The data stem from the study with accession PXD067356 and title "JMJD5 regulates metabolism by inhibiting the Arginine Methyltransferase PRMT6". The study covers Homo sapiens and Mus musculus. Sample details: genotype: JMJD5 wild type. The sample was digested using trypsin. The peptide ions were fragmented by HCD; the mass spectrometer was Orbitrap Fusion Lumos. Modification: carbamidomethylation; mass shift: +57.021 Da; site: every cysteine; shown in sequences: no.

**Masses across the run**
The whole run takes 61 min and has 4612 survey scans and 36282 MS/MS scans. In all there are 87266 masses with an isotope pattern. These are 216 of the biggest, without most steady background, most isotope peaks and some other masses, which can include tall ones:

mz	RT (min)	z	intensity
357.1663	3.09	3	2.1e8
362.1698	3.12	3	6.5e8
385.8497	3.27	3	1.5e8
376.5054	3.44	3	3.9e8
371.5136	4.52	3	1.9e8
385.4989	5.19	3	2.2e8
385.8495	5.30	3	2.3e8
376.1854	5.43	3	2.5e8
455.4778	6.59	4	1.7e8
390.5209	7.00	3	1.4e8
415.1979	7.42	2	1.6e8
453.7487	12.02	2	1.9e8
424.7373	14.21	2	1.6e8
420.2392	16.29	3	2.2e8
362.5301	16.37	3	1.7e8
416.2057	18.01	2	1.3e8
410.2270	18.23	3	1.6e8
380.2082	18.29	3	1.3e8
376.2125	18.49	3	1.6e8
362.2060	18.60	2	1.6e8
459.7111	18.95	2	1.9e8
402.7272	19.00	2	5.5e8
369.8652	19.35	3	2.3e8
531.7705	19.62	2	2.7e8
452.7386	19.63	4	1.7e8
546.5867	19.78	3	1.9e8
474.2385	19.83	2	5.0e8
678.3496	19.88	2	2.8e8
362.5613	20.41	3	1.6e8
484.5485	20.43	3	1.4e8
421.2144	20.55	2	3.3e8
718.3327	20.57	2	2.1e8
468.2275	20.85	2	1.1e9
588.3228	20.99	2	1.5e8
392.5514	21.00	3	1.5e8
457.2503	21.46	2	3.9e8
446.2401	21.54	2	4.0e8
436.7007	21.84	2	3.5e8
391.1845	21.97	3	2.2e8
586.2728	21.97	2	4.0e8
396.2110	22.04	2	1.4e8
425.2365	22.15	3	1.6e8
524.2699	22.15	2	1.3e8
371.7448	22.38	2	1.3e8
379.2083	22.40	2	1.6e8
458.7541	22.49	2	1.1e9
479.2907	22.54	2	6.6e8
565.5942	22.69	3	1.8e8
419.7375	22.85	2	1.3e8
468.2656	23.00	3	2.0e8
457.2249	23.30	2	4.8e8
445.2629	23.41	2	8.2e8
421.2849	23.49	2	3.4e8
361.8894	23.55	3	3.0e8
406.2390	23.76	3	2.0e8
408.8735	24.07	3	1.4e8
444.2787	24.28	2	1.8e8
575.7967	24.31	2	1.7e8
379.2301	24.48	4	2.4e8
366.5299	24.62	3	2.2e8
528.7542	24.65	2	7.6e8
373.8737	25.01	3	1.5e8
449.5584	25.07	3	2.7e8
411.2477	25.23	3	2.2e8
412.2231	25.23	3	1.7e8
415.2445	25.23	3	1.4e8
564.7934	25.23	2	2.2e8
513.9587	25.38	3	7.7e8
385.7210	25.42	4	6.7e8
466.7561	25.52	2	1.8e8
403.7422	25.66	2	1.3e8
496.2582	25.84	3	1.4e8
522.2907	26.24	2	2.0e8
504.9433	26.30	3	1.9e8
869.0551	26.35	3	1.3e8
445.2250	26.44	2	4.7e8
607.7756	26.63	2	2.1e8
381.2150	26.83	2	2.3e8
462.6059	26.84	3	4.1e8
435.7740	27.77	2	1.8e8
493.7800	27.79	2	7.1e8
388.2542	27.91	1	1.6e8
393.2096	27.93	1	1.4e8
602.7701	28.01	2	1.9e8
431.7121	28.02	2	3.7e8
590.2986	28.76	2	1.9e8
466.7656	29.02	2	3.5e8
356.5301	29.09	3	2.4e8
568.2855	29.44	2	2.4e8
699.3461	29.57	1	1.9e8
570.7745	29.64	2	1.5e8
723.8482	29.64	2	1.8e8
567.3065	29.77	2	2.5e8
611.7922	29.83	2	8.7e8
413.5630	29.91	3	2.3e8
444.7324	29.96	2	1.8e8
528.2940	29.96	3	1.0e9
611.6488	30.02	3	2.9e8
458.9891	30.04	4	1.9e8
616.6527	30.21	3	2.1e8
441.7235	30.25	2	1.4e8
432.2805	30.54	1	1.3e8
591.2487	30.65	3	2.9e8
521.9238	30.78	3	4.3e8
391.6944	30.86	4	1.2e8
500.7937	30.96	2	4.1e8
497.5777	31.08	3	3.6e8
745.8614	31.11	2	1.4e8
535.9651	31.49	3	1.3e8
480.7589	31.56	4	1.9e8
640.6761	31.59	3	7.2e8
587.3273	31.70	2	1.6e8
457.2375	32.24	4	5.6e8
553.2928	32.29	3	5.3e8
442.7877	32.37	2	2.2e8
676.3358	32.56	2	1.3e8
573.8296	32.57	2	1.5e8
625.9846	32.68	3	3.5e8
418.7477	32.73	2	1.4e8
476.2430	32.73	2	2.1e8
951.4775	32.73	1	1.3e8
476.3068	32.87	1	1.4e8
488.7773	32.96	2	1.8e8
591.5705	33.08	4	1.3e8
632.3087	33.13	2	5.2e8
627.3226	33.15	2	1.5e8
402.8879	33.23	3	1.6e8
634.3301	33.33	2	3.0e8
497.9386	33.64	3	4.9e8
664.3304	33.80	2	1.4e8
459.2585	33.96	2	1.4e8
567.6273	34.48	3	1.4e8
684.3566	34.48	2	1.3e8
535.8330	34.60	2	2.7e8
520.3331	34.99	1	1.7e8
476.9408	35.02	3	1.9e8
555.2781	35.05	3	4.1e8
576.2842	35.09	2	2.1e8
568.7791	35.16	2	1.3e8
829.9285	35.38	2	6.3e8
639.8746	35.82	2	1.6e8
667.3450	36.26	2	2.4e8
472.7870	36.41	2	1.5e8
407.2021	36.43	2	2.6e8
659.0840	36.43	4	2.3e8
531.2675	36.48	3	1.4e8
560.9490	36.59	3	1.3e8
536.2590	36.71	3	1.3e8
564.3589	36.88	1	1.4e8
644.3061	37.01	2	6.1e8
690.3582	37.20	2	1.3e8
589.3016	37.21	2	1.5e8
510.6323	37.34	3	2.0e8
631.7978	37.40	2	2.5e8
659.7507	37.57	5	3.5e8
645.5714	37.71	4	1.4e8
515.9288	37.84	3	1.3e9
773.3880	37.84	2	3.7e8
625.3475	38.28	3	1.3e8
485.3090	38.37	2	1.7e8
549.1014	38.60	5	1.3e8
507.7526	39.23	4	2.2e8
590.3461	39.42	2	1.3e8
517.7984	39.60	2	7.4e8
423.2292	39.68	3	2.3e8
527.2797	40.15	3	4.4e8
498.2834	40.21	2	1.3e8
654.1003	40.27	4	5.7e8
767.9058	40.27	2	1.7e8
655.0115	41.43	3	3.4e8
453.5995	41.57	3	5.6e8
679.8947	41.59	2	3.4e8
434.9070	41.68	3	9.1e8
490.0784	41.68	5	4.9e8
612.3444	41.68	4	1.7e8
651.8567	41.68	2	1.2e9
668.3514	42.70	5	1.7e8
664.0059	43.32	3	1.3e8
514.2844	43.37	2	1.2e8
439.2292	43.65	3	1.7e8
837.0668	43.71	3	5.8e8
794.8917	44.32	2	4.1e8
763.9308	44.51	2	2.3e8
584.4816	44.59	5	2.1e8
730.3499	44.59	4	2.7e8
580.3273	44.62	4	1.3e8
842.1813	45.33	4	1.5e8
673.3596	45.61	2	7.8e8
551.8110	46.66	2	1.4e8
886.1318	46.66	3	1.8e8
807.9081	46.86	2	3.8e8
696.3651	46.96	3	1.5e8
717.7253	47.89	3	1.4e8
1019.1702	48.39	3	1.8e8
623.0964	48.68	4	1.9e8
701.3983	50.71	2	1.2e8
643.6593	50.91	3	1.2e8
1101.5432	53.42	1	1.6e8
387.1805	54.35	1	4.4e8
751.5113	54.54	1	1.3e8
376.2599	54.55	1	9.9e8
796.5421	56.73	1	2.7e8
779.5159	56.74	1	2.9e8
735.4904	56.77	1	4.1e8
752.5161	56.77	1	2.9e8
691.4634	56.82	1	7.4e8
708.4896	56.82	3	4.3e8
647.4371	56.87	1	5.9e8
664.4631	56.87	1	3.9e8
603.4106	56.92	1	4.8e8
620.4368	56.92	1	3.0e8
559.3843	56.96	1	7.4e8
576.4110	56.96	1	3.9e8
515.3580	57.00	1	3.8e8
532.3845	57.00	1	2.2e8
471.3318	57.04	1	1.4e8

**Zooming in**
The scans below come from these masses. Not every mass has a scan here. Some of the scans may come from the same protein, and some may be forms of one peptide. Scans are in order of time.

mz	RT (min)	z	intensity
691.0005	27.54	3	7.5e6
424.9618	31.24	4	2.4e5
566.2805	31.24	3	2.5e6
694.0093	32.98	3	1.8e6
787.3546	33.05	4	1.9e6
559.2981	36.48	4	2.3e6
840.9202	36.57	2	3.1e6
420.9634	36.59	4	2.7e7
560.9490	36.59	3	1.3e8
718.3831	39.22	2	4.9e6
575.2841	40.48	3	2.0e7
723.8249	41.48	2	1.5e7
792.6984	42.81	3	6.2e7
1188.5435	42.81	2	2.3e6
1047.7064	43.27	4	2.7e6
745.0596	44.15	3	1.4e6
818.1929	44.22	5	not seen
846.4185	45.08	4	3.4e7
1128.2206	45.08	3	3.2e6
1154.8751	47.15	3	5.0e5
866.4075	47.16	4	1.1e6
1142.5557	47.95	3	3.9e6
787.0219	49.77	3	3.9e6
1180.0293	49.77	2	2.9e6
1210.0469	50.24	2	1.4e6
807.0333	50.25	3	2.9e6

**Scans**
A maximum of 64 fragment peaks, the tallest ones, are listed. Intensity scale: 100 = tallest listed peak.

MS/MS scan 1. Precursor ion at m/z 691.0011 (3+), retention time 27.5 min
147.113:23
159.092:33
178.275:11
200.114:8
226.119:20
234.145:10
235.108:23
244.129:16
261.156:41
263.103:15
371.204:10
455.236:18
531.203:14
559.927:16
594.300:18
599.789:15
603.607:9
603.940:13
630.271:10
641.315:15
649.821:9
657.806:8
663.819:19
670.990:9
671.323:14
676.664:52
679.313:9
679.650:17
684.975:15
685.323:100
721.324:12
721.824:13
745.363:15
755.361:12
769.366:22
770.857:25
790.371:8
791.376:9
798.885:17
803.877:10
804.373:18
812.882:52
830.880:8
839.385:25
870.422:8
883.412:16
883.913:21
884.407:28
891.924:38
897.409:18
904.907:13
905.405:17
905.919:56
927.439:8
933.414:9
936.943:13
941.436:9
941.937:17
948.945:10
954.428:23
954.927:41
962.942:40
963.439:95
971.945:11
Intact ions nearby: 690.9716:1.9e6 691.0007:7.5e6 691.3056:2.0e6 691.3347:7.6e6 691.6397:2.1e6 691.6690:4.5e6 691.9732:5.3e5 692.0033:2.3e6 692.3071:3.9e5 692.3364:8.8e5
Shortlist:
1. [Carbamyl]-RSPAWNETGRQPNSWNK, likely, 65%
2. another sequence or form, long shot, 35%
Peak assignments:
685.323,p-NH3^3
905.919,b15^2
812.882,b14^2
261.156,y2
954.927,b16-NH3^2+i
962.942,b16^2
159.092,immonium W
884.407,b7
954.428,b16-NH3^2
147.113,y1
769.366,b13^2
226.119,int. QP
663.819,b11^2
594.300,y10^2
455.236,b4
804.373,b14-NH3^2
897.409,b15-NH3^2
244.129,y2-NH3
641.315,b5
745.363,y6
599.789,b10^2
755.361,b6
803.877,b14-H2O^2
649.821,y11-H2O^2
200.114,b1
927.439,y16-H2O^2

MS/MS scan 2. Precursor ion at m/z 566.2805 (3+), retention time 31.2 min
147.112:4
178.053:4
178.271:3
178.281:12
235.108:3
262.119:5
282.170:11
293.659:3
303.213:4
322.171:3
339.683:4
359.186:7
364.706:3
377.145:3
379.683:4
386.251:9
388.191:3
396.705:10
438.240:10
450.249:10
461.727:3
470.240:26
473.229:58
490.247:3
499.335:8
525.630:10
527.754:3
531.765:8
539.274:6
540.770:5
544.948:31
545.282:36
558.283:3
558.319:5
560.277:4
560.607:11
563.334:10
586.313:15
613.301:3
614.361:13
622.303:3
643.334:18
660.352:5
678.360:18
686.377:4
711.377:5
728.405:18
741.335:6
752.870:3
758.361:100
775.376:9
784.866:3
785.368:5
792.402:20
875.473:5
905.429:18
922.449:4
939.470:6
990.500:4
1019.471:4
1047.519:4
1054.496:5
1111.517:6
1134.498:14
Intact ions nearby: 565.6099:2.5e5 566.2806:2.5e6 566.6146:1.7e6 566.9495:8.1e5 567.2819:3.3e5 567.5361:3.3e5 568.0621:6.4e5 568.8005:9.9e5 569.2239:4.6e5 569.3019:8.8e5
Shortlist:
1. RAMNLGDFNDIM[Oxidation]RK, near certain, 99%
Peak assignments:
758.361,b7
473.229,b4
545.282,p-CH4SO^3+i
544.948,p-CH4SO^3
470.240,y7^2
792.402,y6
643.334,b6
678.360,y5
728.405,y6-CH4SO
905.429,b8
586.313,b5
1134.498,b10
614.361,y5-CH4SO
560.607,p-NH3^3
282.170,y4^2
450.249,y3
438.240,y7-CH4SO^2
563.334,y4
396.705,y6^2
386.251,y3-CH4SO
775.376,y6-NH3
499.335,y4-CH4SO
359.186,b3
939.470,y7
741.335,b7-NH3
1111.517,y9
660.352,y5-H2O
875.473,y7-CH4SO
1054.496,y8
262.119,int. FN
558.319,a5
1047.519,y9-CH4SO
560.277,p-H2O^3
303.213,y2
990.500,y8-CH4SO
339.683,y5^2
1019.471,b9
147.112,y1
379.683,b7^2
922.449,y7-NH3
322.171,b6^2
461.727,y7-NH3^2
377.145,int. DFN
364.706,y6-CH4SO^2
527.754,y8^2
388.191,y6-NH3^2
293.659,b5^2

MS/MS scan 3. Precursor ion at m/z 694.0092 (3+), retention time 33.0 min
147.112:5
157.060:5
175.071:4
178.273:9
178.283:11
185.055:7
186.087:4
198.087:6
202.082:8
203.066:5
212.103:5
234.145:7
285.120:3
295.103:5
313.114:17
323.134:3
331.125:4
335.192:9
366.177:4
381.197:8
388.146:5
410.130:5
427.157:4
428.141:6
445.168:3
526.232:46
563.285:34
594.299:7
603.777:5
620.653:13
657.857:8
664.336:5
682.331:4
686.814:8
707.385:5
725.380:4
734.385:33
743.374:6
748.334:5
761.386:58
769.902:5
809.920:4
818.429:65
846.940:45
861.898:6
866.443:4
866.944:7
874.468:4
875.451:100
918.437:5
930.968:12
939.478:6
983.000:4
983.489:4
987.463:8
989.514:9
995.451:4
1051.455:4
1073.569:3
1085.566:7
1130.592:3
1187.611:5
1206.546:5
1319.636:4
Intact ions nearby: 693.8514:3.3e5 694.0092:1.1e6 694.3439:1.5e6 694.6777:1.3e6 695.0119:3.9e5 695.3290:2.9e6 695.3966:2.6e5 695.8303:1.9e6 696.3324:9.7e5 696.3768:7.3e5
Shortlist:
1. N[Deamidated]SQGGPAPREPNLPTPMTSK, very likely, 95%
Peak assignments:
875.451,y17^2
818.429,y15^2
761.386,y7
846.940,y16^2
563.285,y5
734.385,y13^2
313.114,b3-H2O
930.968,y18-NH3^2
335.192,y3
381.197,y7^2
185.055,b2-H2O
234.145,y2
594.299,int. PREPN
1085.566,y10
866.944,y17-NH3^2
939.478,y18^2
743.374,y7-H2O
428.141,b5-NH3
769.902,y14^2
203.066,b2
664.336,y6
707.385,int. PREPNL
388.146,b4
212.103,int. PN
147.112,y1
603.777,b12^2
1206.546,b12
995.451,b10
175.071,a2
331.125,b3
427.157,b5-H2O
1319.636,b13
809.920,y15-NH3^2
186.087,int. QG
866.443,y17-H2O^2
725.380,y13-H2O^2
874.468,y8
983.000,y19^2
445.168,b5

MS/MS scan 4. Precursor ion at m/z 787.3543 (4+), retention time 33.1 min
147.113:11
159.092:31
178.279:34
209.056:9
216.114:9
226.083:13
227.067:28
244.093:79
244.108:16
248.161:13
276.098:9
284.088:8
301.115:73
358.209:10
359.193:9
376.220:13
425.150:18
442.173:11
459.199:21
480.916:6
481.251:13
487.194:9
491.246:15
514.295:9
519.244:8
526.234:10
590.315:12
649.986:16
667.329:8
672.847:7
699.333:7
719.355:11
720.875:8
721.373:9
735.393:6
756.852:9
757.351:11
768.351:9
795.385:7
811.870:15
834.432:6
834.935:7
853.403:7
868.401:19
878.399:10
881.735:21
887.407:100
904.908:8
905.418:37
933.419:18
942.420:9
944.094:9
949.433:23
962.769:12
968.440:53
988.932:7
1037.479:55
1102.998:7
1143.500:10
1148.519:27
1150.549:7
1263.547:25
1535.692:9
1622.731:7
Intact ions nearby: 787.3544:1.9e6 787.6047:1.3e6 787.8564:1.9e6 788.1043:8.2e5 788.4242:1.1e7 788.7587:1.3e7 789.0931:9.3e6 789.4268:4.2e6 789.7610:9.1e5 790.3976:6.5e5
Shortlist:
1. DQGWGGGRQPNQGWSSGKN[Deamidated]GWGEEVDQTK, near certain, 98%
Peak assignments:
887.407,y25^3
244.093,b2
301.115,b3
968.440,y27^3
905.418,y8
159.092,immonium W
227.067,b2-NH3
1148.519,y10
1263.547,y11
949.433,y26^3
459.199,a4
868.401,y24^3
933.419,y17^2
244.108,int. GW
811.870,y15^2
491.246,y4
226.083,b2-H2O
376.220,y3
248.161,y2
590.315,y5
719.355,y6
147.113,y1
358.209,y3-H2O
216.114,int. GW-CO
487.194,b4
1535.692,y14
359.193,y3-NH3
768.351,y14^2
942.420,b9
284.088,b3-NH3
904.908,y16^2
988.932,y18-NH3^2
1622.731,y15
1102.998,y20^2

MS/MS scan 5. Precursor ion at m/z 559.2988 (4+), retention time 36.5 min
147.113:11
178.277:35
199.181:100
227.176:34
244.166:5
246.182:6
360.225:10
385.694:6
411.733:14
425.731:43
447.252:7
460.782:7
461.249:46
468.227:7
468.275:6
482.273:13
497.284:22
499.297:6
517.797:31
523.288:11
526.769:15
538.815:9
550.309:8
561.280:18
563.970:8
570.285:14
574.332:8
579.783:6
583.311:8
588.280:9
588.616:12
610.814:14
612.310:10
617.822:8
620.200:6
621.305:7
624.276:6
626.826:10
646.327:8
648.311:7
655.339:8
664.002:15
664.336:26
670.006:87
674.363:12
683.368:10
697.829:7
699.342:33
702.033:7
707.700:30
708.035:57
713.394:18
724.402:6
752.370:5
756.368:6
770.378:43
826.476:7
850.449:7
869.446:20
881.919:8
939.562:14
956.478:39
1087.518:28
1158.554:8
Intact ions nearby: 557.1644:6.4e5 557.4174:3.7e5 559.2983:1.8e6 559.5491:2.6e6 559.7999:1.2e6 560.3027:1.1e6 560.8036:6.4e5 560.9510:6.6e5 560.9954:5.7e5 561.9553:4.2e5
Shortlist:
1. LLASVRALDHAMSVASDHNVK, near certain, 99%
Peak assignments:
199.181,a2
670.006,y19^3
708.035,y20^3+i
770.378,y7
956.478,y9
227.176,b2
699.342,y6
707.700,y20^3
1087.518,y10
497.284,y4
869.446,y8
939.562,b9
674.363,b13-H2O^2
147.113,y1
683.368,b13^2
612.310,y5
360.225,y3
538.815,b10^2
574.332,b11^2
1158.554,y11
646.327,y18^3
648.311,y12^2
385.694,y7^2
579.783,y11^2
246.182,y2
752.370,y7-H2O

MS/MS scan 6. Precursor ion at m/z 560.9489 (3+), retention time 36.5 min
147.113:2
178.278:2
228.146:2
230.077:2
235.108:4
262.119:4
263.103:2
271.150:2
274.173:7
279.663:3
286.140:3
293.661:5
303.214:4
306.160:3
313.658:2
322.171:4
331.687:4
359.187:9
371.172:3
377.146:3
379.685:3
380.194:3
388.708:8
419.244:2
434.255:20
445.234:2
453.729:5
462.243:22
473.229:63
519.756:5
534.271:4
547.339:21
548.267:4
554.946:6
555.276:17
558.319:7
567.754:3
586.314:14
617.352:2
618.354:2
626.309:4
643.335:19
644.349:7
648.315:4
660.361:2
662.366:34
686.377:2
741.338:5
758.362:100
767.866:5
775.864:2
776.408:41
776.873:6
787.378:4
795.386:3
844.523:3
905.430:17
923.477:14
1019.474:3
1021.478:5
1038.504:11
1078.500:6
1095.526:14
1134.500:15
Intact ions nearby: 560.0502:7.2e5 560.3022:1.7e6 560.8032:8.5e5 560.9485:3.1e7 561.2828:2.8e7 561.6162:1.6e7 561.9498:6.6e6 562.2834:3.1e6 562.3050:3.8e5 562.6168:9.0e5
Relative to scan 2, the neutral mass is about 15.99 Da lighter. The peaks in common include that scan's b6^2, b7, b7^2, b8, b9, b10, y1 and y2. Shifted by that mass, divided by the ion's charge: scan 2's y3 to 434.255, y4 to 547.339, y4^2 to 274.173, y5 to 662.366, y5^2 to 331.687.
Shortlist:
1. RAMNLGDFNDIMRK, near certain, 99%
Peak assignments:
758.362,b7
473.229,b4
776.408,y6
662.366,y5
462.243,y7^2
547.339,y4
434.255,y3
643.335,b6
905.430,b8
555.276,p-NH3^3
1134.500,b10
923.477,y7
586.314,b5
1095.526,y9
1038.504,y8
359.187,b3
388.708,y6^2
274.173,y4^2
558.319,a5
644.349,y5-H2O
1078.500,y9-NH3
554.946,p-H2O^3
1021.478,y8-NH3
741.338,b7-NH3
519.756,y8^2
293.661,b5^2
767.866,b13^2
453.729,y7-NH3^2
322.171,b6^2
303.214,y2
235.108,int. DF-CO
331.687,y5^2
548.267,y9^2
626.309,b6-NH3
262.119,int. FN
377.146,int. DFN
1019.474,b9
567.754,b10^2
380.194,y6-NH3^2
286.140,int. LGD
379.685,b7^2
371.172,b7-NH3^2
147.113,y1
445.234,a4
263.103,int. DF
230.077,int. ND
313.658,b6-NH3^2
228.146,b2

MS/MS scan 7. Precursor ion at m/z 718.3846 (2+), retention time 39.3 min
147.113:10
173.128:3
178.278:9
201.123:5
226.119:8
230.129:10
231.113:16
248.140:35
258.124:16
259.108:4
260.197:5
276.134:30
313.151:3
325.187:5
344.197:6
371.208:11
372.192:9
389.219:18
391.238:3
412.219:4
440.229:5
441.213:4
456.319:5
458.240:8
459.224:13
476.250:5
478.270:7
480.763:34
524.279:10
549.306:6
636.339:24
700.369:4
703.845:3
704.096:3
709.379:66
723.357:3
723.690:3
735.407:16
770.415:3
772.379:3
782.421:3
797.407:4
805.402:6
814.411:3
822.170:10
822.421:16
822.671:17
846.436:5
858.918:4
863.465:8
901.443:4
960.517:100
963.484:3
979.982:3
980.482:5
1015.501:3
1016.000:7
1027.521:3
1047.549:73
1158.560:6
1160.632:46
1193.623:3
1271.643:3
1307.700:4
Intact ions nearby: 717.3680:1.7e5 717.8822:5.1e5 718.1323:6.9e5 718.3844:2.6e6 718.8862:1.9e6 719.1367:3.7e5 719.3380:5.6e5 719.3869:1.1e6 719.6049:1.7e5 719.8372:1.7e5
Shortlist:
1. QFISPQVSASMLK, near certain, 99%
Peak assignments:
960.517,y9
1047.549,y10
709.379,p-H2O^2
1160.632,y11
248.140,a2
480.763,y9^2
276.134,b2
636.339,y6
389.219,b3
258.124,b2-H2O
735.407,y7
459.224,b4-NH3
371.208,b3-H2O
147.113,y1
524.279,y10^2
372.192,b3-NH3
458.240,b4-H2O
863.465,y8
226.119,int. PQ
478.270,y4
549.306,y5
1158.560,b11-H2O
260.197,y2
201.123,int. IS
325.187,int. PQV
476.250,b4
846.436,y8-NH3
412.219,int. SPQV
259.108,b2-NH3
1307.700,y12
173.128,int. IS-CO
1271.643,b12-H2O
782.421,b7-H2O
391.238,y3
1027.521,b10-H2O
313.151,int. SPQ

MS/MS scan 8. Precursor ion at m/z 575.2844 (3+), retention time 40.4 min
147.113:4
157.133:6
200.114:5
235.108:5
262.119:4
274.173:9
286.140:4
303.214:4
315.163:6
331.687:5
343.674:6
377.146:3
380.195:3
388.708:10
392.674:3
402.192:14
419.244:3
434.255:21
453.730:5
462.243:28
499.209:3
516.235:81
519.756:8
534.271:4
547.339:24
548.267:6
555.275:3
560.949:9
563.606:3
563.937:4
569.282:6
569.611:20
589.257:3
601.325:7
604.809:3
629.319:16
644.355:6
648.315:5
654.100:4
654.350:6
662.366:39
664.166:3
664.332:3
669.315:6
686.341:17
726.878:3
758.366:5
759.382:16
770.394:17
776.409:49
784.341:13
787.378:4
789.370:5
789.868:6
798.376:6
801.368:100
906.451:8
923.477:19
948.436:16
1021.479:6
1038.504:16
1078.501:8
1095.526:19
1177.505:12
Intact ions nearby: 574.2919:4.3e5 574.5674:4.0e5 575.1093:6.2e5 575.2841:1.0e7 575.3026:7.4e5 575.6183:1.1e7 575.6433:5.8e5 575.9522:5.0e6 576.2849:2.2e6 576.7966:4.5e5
Compared with scan 6, the neutral mass is about 43.01 Da heavier. Shared peaks include scan 6's y6, y6^2, y7, y7^2, y8, y8^2, y9 and y9^2. Shifted by that mass, divided by the ion's charge: that scan's b3 to 402.192, b4 to 516.235, b5 to 629.319, b5^2 to 315.163, b6 to 686.341.
Shortlist:
1. [Carbamyl]-RAMNLGDFNDIMRK, very likely, 85%
2. another sequence or form, long shot, 15%
Peak assignments:
801.368,b7
516.235,b4
776.409,y6
662.366,y5
462.243,y7^2
547.339,y4
434.255,y3
569.611,p-NH3^3
923.477,y7
1095.526,y9
686.341,b6
759.382,y6-NH3
629.319,b5
948.436,b8
1038.504,y8
402.192,b3
784.341,b7-NH3
1177.505,b10
388.708,y6^2
274.173,y4^2
1078.501,y9-NH3
519.756,y8^2
906.451,y7-NH3
601.325,a5
315.163,b5^2
569.282,p-H2O^3
1021.479,y8-NH3
644.355,y5-H2O
548.267,y9^2
669.315,b6-NH3
789.868,b13^2+i
343.674,b6^2
453.730,y7-NH3^2
200.114,b1
789.370,b13^2
331.687,y5^2
303.214,y2
262.119,int. FN
286.140,int. LGD
147.113,y1
499.209,b4-NH3
377.146,int. DFN
380.195,y6-NH3^2
589.257,b10^2
392.674,b7-NH3^2
604.809,y10^2

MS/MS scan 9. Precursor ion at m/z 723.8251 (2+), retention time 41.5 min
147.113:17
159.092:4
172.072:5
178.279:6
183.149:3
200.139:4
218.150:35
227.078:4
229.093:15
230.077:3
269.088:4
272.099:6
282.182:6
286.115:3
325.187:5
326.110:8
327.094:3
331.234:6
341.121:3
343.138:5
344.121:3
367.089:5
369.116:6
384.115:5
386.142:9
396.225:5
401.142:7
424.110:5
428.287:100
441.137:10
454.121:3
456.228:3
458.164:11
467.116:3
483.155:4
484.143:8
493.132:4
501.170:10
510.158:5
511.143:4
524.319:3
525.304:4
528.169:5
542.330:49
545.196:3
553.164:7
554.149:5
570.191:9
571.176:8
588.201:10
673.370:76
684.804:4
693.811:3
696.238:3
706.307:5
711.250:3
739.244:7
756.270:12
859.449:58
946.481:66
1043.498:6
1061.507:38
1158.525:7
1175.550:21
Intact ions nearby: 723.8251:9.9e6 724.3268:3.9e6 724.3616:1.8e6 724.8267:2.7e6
Shortlist:
1. [Carbamyl]-GGNNDSWMNPLAK, likely, 75%
2. another sequence or form, long shot, 25%
Peak assignments:
428.287,y4
673.370,y6
946.481,y8
859.449,y7
542.330,y5
1061.507,y9
218.150,y2
1175.550,y10
147.113,y1
229.093,int. NN
756.270,b7-H2O
501.170,b5
588.201,b6
570.191,b6-H2O
386.142,b4
571.176,b6-NH3
484.143,b5-NH3
401.142,int. GNND
1158.525,y10-NH3
282.182,int. PLA
1043.498,y9-H2O
331.234,y3
369.116,b4-NH3
272.099,b3
172.072,int. GN
396.225,int. NPLA
325.187,int. NPL
525.304,y5-NH3
200.139,y2-H2O
159.092,immonium W
483.155,b5-H2O
230.077,int. ND
344.121,int. NND
286.115,int. GNN
456.228,int. MNPL

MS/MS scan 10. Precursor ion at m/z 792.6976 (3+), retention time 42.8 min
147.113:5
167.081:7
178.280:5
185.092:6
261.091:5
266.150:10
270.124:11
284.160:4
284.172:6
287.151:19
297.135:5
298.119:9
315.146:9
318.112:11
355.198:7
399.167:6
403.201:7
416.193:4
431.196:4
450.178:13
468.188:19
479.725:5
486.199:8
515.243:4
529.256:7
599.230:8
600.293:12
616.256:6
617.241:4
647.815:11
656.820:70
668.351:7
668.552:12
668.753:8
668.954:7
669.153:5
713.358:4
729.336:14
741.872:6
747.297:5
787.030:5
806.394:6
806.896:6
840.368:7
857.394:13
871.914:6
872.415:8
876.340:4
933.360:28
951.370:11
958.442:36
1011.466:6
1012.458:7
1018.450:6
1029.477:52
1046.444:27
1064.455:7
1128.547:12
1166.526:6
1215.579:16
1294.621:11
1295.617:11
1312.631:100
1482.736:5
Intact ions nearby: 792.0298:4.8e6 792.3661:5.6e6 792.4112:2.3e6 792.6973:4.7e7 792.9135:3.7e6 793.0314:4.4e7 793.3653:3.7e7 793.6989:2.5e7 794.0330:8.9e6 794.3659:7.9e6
Shortlist:
1. QWTSMMEGLPSVATQEANMHK, near certain, 99%
Peak assignments:
1312.631,y12
656.820,y12^2
1029.477,y9
958.442,y8
933.360,b8-H2O
1046.444,b9-H2O
287.151,a2
1215.579,y11
729.336,y6
857.394,y7
1128.547,y10
600.293,y5
318.112,int. MEG
1295.617,y12-NH3
951.370,b8
1294.621,y12-H2O
647.815,y12-H2O^2
266.150,int. PSV-H2O
298.119,b2-NH3
315.146,b2
872.415,y16^2+i
486.199,b4-NH3
355.198,int. GLPS
1064.455,b9
529.256,y4
840.368,y7-NH3
167.081,int. PS-H2O
1012.458,y9-NH3
185.092,int. PS
806.896,y15^2+i
399.167,b3-NH3
871.914,y16^2
284.172,y2
616.256,b5-H2O
741.872,y14^2
806.394,y15^2
1011.466,y9-H2O
1482.736,y14
747.297,b6-H2O
261.091,int. ME
297.135,b2-H2O
787.030,p-NH3^3
479.725,y8^2
147.113,y1
284.160,int. PSV
876.340,b7-H2O
416.193,b3
431.196,int. MEGL
713.358,y13^2
617.241,b5-NH3
515.243,y9^2

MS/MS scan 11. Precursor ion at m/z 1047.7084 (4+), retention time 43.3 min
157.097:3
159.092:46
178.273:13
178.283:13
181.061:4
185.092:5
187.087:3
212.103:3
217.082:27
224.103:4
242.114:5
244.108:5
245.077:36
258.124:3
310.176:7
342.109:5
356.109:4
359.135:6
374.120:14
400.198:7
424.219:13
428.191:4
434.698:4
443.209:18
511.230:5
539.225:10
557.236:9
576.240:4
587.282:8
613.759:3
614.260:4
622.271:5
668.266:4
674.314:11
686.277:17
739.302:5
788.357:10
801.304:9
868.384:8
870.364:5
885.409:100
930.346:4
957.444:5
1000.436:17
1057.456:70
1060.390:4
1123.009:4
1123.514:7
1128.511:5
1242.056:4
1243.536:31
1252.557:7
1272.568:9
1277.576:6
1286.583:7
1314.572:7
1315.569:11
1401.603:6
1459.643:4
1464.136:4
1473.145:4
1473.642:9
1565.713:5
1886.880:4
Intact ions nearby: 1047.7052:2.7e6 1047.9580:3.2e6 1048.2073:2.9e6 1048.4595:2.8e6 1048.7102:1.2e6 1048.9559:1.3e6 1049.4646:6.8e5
Shortlist:
1. DEEPSGWEEPSPQSISRKMDIDDGTSAWGDPNSYNYK, very likely, 90%
Peak assignments:
885.409,y7
1057.456,y9
159.092,immonium W
245.077,b2
1243.536,y10
217.082,a2
443.209,y7^2
686.277,int. PSGWEE
1000.436,y8
374.120,b3
424.219,y3
674.314,y5
1315.569,y11+i
788.357,y6
801.304,b7
1473.642,b27^2+i
557.236,int. PSGWE
868.384,y7-NH3
587.282,y4
1314.572,y11
310.176,y2
1401.603,y12
359.135,int. WGD
185.092,int. PS
622.271,y10^2
244.108,int. GW
242.114,int. PSG
739.302,int. PNSYNY
930.346,b8
1464.136,b27-H2O^2
614.260,y10-NH3^2+i
224.103,int. PSG-H2O
356.109,b3-H2O
434.698,y7-NH3^2
576.240,int. PNSYN
428.191,int. PSGW
1473.145,b27^2
613.759,y10-NH3^2
157.097,int. PS-CO
258.124,int. AW
212.103,int. PN

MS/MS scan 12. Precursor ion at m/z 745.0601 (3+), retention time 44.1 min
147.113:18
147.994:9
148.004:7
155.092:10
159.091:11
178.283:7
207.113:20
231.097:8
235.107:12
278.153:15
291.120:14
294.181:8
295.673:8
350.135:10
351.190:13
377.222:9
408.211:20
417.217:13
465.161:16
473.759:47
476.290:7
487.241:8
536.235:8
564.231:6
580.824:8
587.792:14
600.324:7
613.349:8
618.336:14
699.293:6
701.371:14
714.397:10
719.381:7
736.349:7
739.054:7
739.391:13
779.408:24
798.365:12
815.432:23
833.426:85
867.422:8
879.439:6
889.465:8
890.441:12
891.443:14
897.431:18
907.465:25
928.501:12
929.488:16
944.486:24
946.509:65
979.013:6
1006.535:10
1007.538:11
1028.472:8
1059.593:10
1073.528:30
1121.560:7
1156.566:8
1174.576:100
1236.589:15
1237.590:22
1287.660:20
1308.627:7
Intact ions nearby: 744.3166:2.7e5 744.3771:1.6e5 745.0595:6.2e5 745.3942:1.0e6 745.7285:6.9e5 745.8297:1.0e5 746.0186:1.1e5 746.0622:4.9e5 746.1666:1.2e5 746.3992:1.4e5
Shortlist: no confident match

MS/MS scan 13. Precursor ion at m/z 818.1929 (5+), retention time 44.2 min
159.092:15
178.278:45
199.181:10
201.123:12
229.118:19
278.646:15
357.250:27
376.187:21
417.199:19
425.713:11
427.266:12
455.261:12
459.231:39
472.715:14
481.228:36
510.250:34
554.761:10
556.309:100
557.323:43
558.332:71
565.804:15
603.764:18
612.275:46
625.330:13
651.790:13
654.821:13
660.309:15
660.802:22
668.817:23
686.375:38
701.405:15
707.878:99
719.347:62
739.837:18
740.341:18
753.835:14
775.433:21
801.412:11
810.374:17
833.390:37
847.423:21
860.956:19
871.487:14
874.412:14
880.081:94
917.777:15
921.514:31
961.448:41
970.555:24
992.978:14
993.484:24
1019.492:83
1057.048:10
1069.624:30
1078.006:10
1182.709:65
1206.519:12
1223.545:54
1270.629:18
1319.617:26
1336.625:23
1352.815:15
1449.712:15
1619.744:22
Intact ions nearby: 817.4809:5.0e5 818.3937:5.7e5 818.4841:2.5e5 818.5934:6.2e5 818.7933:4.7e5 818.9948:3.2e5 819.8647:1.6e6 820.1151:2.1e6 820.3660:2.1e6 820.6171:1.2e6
Shortlist:
1. TRGGSPYNQFDIIPGDTLGGHTGPAGDSWLPAKS[Phospho]PPTNK, very likely, 90%
Peak assignments:
556.309,y5
880.081,y26^3
1019.492,y9
719.347,b7
1223.545,b11
612.275,b11^2
961.448,b9
459.231,b5
833.390,b8
481.228,b9^2
510.250,y9^2
921.514,y9-H3PO4
1319.617,y26^2
1336.625,b12
668.817,b12^2
376.187,int. FDI
229.118,int. DI
417.199,b8^2
603.764,b11-NH3^2
1270.629,y26-H3PO4^2
1449.712,b13
278.646,b6^2
917.777,y27^3
159.092,immonium W
660.309,b12-NH3^2
472.715,b9-NH3^2
625.330,y6-H3PO4
1206.519,b11-NH3
201.123,int. DI-CO
554.761,b10^2
1078.006,y21^2

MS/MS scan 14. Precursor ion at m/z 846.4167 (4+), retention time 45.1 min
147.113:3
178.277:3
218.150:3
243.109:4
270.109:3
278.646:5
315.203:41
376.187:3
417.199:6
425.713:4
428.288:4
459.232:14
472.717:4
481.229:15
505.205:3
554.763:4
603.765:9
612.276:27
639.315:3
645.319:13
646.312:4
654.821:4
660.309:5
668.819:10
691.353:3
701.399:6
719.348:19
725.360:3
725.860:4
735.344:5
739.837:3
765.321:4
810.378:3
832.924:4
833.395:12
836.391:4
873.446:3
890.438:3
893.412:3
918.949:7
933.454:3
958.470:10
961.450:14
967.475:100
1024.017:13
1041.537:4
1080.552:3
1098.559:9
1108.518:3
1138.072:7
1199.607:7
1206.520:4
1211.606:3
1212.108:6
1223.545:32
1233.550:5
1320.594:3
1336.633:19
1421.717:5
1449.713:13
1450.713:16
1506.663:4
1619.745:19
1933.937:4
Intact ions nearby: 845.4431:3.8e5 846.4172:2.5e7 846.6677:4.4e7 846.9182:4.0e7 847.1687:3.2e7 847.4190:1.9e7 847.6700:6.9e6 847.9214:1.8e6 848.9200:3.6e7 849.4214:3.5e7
Compared with scan 13, the neutral mass is about 704.29 Da lighter. Shared peaks include scan 13's b9, b9^2, b10^2, b11, b11^2, b12, b12^2 and b13. Moved by the same mass, divided by the ion's charge: scan 13's y9 to 315.203 (y3 here), y21^2 to 725.860 (y15^2 here), y26^2 to 967.475 (y20^2 here), y26^3 to 645.319 (y20^3 here).
Shortlist:
1. TRGGSPYNQFDIIPGDTLGGHTGPAGDSWLPAK, near certain, 99%
Peak assignments:
967.475,y20^2
315.203,y3
1223.545,b11
612.276,b11^2
1336.633,b12
719.348,b7
1450.713,y15
481.229,b9^2
459.232,b5
961.450,b9
1449.713,b13
645.319,y20^3
833.395,b8
668.819,b12^2
958.470,b18-NH3^2
603.765,b11-NH3^2
1098.559,y11
918.949,y19^2
1199.607,y12
1138.072,y23^2
417.199,b8^2
1212.108,y24^2+i
701.399,y6
660.309,b12-NH3^2
1421.717,a13
278.646,b6^2
554.763,b10^2
765.321,int. PYNQFD
832.924,y17^2
725.860,y15^2
428.288,y4
1041.537,y10
472.717,b9-NH3^2
243.109,int. NQ
1933.937,y20
1206.520,b11-NH3
147.113,y1
270.109,int. PGD
691.353,a7
1108.518,b10
505.205,int. NQFD
1211.606,y24^2
376.187,int. FDI
890.438,y18^2
1080.552,y22^2
933.454,a9
725.360,b13^2
218.150,y2
873.446,y8

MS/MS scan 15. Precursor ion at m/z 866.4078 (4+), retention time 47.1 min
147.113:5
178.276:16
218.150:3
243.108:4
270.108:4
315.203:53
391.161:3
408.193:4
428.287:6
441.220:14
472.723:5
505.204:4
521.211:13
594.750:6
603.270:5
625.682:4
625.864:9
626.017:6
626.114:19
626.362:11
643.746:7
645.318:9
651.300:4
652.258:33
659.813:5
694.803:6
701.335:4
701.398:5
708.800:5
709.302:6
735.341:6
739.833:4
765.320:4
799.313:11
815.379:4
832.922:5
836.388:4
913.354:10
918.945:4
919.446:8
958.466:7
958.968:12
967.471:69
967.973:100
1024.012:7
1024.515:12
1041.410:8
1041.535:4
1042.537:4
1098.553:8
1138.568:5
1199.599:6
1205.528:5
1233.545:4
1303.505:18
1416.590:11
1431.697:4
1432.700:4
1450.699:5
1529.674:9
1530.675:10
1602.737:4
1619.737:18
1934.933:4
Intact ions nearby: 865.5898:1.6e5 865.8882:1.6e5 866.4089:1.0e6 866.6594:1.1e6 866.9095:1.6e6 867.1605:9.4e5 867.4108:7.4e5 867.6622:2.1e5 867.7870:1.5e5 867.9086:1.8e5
Against scan 14, this peptide measures about 79.96 Da heavier. Recurring here: that scan's y10, y11, y12, y15, y17^2, y19^2, y20^2 and y20^3. Moved by the same mass, divided by the ion's charge: scan 14's b7 to 799.313, b8 to 913.354, b9 to 1041.410, b9^2 to 521.211, b10^2 to 594.750.
Shortlist:
1. TRGGS[Phospho]PYNQFDIIPGDTLGGHTGPAGDSWLPAK, very likely, 95%
Peak assignments:
967.973,y20^2+i
967.471,y20^2
315.203,y3
652.258,b11^2
1303.505,b11
441.220,b5-H3PO4
521.211,b9^2
1024.515,y10-NH3
958.968,y20-NH3^2
1416.590,b12
799.313,b7
913.354,b8
1530.675,b13+i
1529.674,b13
645.318,y20^3
1041.410,b9
919.446,y19^2+i
1098.553,y11
643.746,b11-NH3^2
958.466,y20-H2O^2
1024.012,y21^2
709.302,b12^2+i
428.287,y4
594.750,b10^2
1199.599,y12
659.813,b12-H3PO4^2
1205.528,b11-H3PO4
708.800,b12^2
701.398,y6
1450.699,y15
603.270,b11-H3PO4^2
147.113,y1
832.922,y17^2
918.945,y19^2
815.379,b8-H3PO4
1432.700,y15-H2O
701.335,b7-H3PO4
765.320,int. PYNQFD
270.108,int. PGD
243.108,int. NQ
505.204,int. NQFD
408.193,b8-H3PO4^2
1042.537,y10+i
1041.535,y10
1431.697,b13-H3PO4
391.161,int. QFD
218.150,y2

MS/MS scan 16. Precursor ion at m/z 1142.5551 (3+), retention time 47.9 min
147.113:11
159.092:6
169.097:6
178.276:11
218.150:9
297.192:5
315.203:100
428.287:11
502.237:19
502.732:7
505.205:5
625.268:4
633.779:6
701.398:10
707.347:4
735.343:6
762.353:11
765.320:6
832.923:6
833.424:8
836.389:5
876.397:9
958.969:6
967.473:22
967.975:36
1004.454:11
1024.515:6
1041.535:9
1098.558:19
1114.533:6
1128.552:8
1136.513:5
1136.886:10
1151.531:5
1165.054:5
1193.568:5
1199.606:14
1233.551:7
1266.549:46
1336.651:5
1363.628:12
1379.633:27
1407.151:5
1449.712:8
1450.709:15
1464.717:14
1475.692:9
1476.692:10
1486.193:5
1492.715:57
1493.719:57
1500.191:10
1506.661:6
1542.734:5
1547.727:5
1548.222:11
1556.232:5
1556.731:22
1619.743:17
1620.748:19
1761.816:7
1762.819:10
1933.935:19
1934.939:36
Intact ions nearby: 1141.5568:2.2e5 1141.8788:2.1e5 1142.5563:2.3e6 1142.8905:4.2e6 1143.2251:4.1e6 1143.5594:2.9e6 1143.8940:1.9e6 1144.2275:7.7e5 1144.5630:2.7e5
Against scan 14, this peptide measures about 43.01 Da heavier. Shared peaks include scan 14's y6, y10, y11, y12, y15, y17^2, y20 and y20^2. Moved by the same mass, divided by the ion's charge: that scan's b5 to 502.237, b7 to 762.353, b8 to 876.397, b9 to 1004.454, b9^2 to 502.732.
Shortlist:
1. [Carbamyl]-TRGGSPYNQFDIIPGDTLGGHTGPAGDSWLPAK, likely, 70%
2. another sequence or form, long shot, 30%
Peak assignments:
315.203,y3
1493.719,b13+i
1492.715,b13
1266.549,b11
1934.939,y20+i
967.975,y20^2+i
1379.633,b12
967.473,y20^2
1098.558,y11
1933.935,y20
502.237,b5
1450.709,y15
1199.606,y12
1464.717,a13
147.113,y1
762.353,b7
1004.454,b9
1548.222,b30-NH3^2+i
428.287,y4
1136.886,p-NH3^3
701.398,y6
1762.819,b16+i
1476.692,b13-NH3+i
876.397,b8
218.150,y2
1041.535,y10
1475.692,b13-NH3
833.424,y17^2+i
1761.816,b16
502.732,b9^2
169.097,int. PA
159.092,immonium W
765.320,int. PYNQFD
633.779,b11^2
832.923,y17^2
1024.515,y10-NH3
958.969,y20-NH3^2
1151.531,b10
1547.727,b30-NH3^2
297.192,y3-H2O
505.205,int. NQFD
1556.232,b30^2
625.268,b11-NH3^2

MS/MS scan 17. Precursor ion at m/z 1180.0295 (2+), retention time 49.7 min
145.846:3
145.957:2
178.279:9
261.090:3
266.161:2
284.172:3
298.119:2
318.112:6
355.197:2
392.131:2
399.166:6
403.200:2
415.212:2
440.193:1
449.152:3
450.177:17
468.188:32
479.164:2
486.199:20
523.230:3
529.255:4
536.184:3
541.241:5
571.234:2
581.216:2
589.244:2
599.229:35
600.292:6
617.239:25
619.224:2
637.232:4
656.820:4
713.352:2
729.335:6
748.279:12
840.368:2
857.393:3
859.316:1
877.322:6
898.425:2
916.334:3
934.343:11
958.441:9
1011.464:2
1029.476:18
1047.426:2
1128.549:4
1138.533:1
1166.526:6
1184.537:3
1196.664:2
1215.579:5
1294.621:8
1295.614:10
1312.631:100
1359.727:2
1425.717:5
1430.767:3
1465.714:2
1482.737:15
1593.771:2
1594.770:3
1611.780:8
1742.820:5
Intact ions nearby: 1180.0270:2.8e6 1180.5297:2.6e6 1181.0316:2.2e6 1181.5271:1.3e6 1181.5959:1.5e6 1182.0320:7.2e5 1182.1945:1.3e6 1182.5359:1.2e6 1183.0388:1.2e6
Against scan 10, this peptide measures about 17.03 Da lighter. Recurring here: that scan's y7, y8, y9, y10, y11, y12, y12^2 and y14. Shifted by that mass: that scan's b2 to 298.119, b3 to 399.166, b8 to 934.343, b9 to 1047.426.
Shortlist:
1. [Gln->pyro-Glu]-QWTSMMEGLPSVATQEANMHK, near certain, 99%
Peak assignments:
1312.631,y12
599.229,b5-H2O
468.188,b4-H2O
617.239,b5
486.199,b4
1029.476,y9
1482.737,y14
748.279,b6
934.343,b8
1295.614,y12-NH3
958.441,y8
1294.621,y12-H2O
1611.780,y15
318.112,int. MEG
877.322,b7
600.292,y5
399.166,b3
729.335,y6
1742.820,y16
1215.579,y11
1425.717,y13
1128.549,y10
529.255,y4
656.820,y12^2
857.393,y7
284.172,y2
261.090,int. ME
1594.770,y15-H2O+i
916.334,b8-H2O
449.152,int. MMEG
1011.464,y9-H2O
392.131,int. MME
298.119,b2
1465.714,y14-NH3
1593.771,y15-H2O
589.244,a5
266.161,y2-H2O
1047.426,b9
479.164,int. SMME
840.368,y7-NH3
355.197,int. GLPS
415.212,y3
859.316,b7-H2O

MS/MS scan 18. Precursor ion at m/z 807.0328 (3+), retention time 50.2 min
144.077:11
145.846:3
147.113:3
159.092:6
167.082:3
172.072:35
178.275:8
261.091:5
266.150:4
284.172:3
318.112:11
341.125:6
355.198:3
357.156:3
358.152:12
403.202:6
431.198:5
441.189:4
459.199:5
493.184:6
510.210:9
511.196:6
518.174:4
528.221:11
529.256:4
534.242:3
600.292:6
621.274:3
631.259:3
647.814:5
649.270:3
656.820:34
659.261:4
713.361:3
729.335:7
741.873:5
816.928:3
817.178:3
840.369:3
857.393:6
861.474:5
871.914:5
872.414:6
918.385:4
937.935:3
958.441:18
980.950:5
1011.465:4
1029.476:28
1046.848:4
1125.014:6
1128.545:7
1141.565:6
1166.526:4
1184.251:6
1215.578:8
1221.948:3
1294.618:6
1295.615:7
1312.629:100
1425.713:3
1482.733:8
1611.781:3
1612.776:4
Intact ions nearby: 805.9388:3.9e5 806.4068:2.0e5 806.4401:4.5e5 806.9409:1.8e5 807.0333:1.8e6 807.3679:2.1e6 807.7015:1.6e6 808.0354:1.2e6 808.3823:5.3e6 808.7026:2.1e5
Relative to scan 10, the neutral mass is about 43.01 Da heavier. Shared peaks include that scan's y10, y11, y12, y12^2, y13^2, y14, y14^2 and y16^2. Moved by the same mass: that scan's b2 to 358.152, b3 to 459.199.
Shortlist:
1. [Carbamyl]-QWTSMMEGLPSVATQEANMHK, very likely, 90%
Peak assignments:
1312.629,y12
172.072,b1
656.820,y12^2
1029.476,y9
958.441,y8
358.152,b2
144.077,a1
318.112,int. MEG
528.221,b4-H2O
1215.578,y11
1482.733,y14
1295.615,y12-NH3
729.335,y6
1128.545,y10
1294.618,y12-H2O
600.292,y5
872.414,y16^2+i
857.393,y7
341.125,b2-NH3
159.092,immonium W
647.814,y12-H2O^2
459.199,b3
261.091,int. ME
980.950,y18^2
741.873,y14^2
431.198,int. MEGL
871.914,y16^2
659.261,b5-H2O
1612.776,y15+i
441.189,b3-H2O
529.256,y4
1011.465,y9-H2O
284.172,y2
713.361,y13^2
840.369,y7-NH3
355.198,int. GLPS
1425.713,y13
147.113,y1
1611.781,y15

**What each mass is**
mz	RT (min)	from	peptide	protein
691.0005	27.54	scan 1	[Carbamyl]-RSPAWNETGRQPNSWNK (uncertain)	TNRC6B, if the peptide is right
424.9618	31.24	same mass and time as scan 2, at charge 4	RAMNLGDFNDIM[Oxidation]RK	TNRC6B
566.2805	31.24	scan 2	RAMNLGDFNDIM[Oxidation]RK	TNRC6B
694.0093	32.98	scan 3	N[Deamidated]SQGGPAPREPNLPTPMTSK	TNRC6B
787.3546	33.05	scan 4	DQGWGGGRQPNQGWSSGKN[Deamidated]GWGEEVDQTK	TNRC6B
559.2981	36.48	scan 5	LLASVRALDHAMSVASDHNVK	PAXBP1
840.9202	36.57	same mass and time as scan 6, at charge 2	RAMNLGDFNDIMRK	TNRC6B
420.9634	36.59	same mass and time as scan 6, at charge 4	RAMNLGDFNDIMRK	TNRC6B
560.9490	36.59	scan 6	RAMNLGDFNDIMRK	TNRC6B
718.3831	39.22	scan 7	QFISPQVSASMLK	TNRC6B
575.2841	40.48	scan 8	[Carbamyl]-RAMNLGDFNDIMRK	TNRC6B
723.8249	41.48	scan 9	[Carbamyl]-GGNNDSWMNPLAK (uncertain)	TNRC6B, if the peptide is right
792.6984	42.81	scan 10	QWTSMMEGLPSVATQEANMHK	TNRC6B
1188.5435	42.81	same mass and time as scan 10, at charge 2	QWTSMMEGLPSVATQEANMHK	TNRC6B
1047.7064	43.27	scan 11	DEEPSGWEEPSPQSISRKMDIDDGTSAWGDPNSYNYK	TNRC6B
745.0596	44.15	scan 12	unknown	-
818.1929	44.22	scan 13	TRGGSPYNQFDIIPGDTLGGHTGPAGDSWLPAKS[Phospho]PPTNK	TNRC6B
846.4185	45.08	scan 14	TRGGSPYNQFDIIPGDTLGGHTGPAGDSWLPAK	TNRC6B
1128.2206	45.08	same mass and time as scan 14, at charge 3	TRGGSPYNQFDIIPGDTLGGHTGPAGDSWLPAK	TNRC6B
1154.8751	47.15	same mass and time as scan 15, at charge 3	TRGGS[Phospho]PYNQFDIIPGDTLGGHTGPAGDSWLPAK	TNRC6B
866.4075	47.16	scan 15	TRGGS[Phospho]PYNQFDIIPGDTLGGHTGPAGDSWLPAK	TNRC6B
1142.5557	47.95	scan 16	[Carbamyl]-TRGGSPYNQFDIIPGDTLGGHTGPAGDSWLPAK (uncertain)	TNRC6B, if the peptide is right
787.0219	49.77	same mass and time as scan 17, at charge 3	[Gln->pyro-Glu]-QWTSMMEGLPSVATQEANMHK	TNRC6B
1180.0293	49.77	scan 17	[Gln->pyro-Glu]-QWTSMMEGLPSVATQEANMHK	TNRC6B
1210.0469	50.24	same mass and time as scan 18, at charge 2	[Carbamyl]-QWTSMMEGLPSVATQEANMHK	TNRC6B
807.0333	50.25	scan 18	[Carbamyl]-QWTSMMEGLPSVATQEANMHK	TNRC6B

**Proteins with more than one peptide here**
- Scans 2, 3, 4, 6, 7, 8, 10, 11, 13, 14, 15, 17 and 18: 8 peptides of Trinucleotide repeat-containing gene 6B protein (TNRC6B, Q9UPQ9). These scans cover residues 729-757, 869-905, 913-932, 1100-1113, 1231-1243, 1398-1418 and 1428-1466 of its 1833 residues. Scans 1, 9 and 16 may belong here too.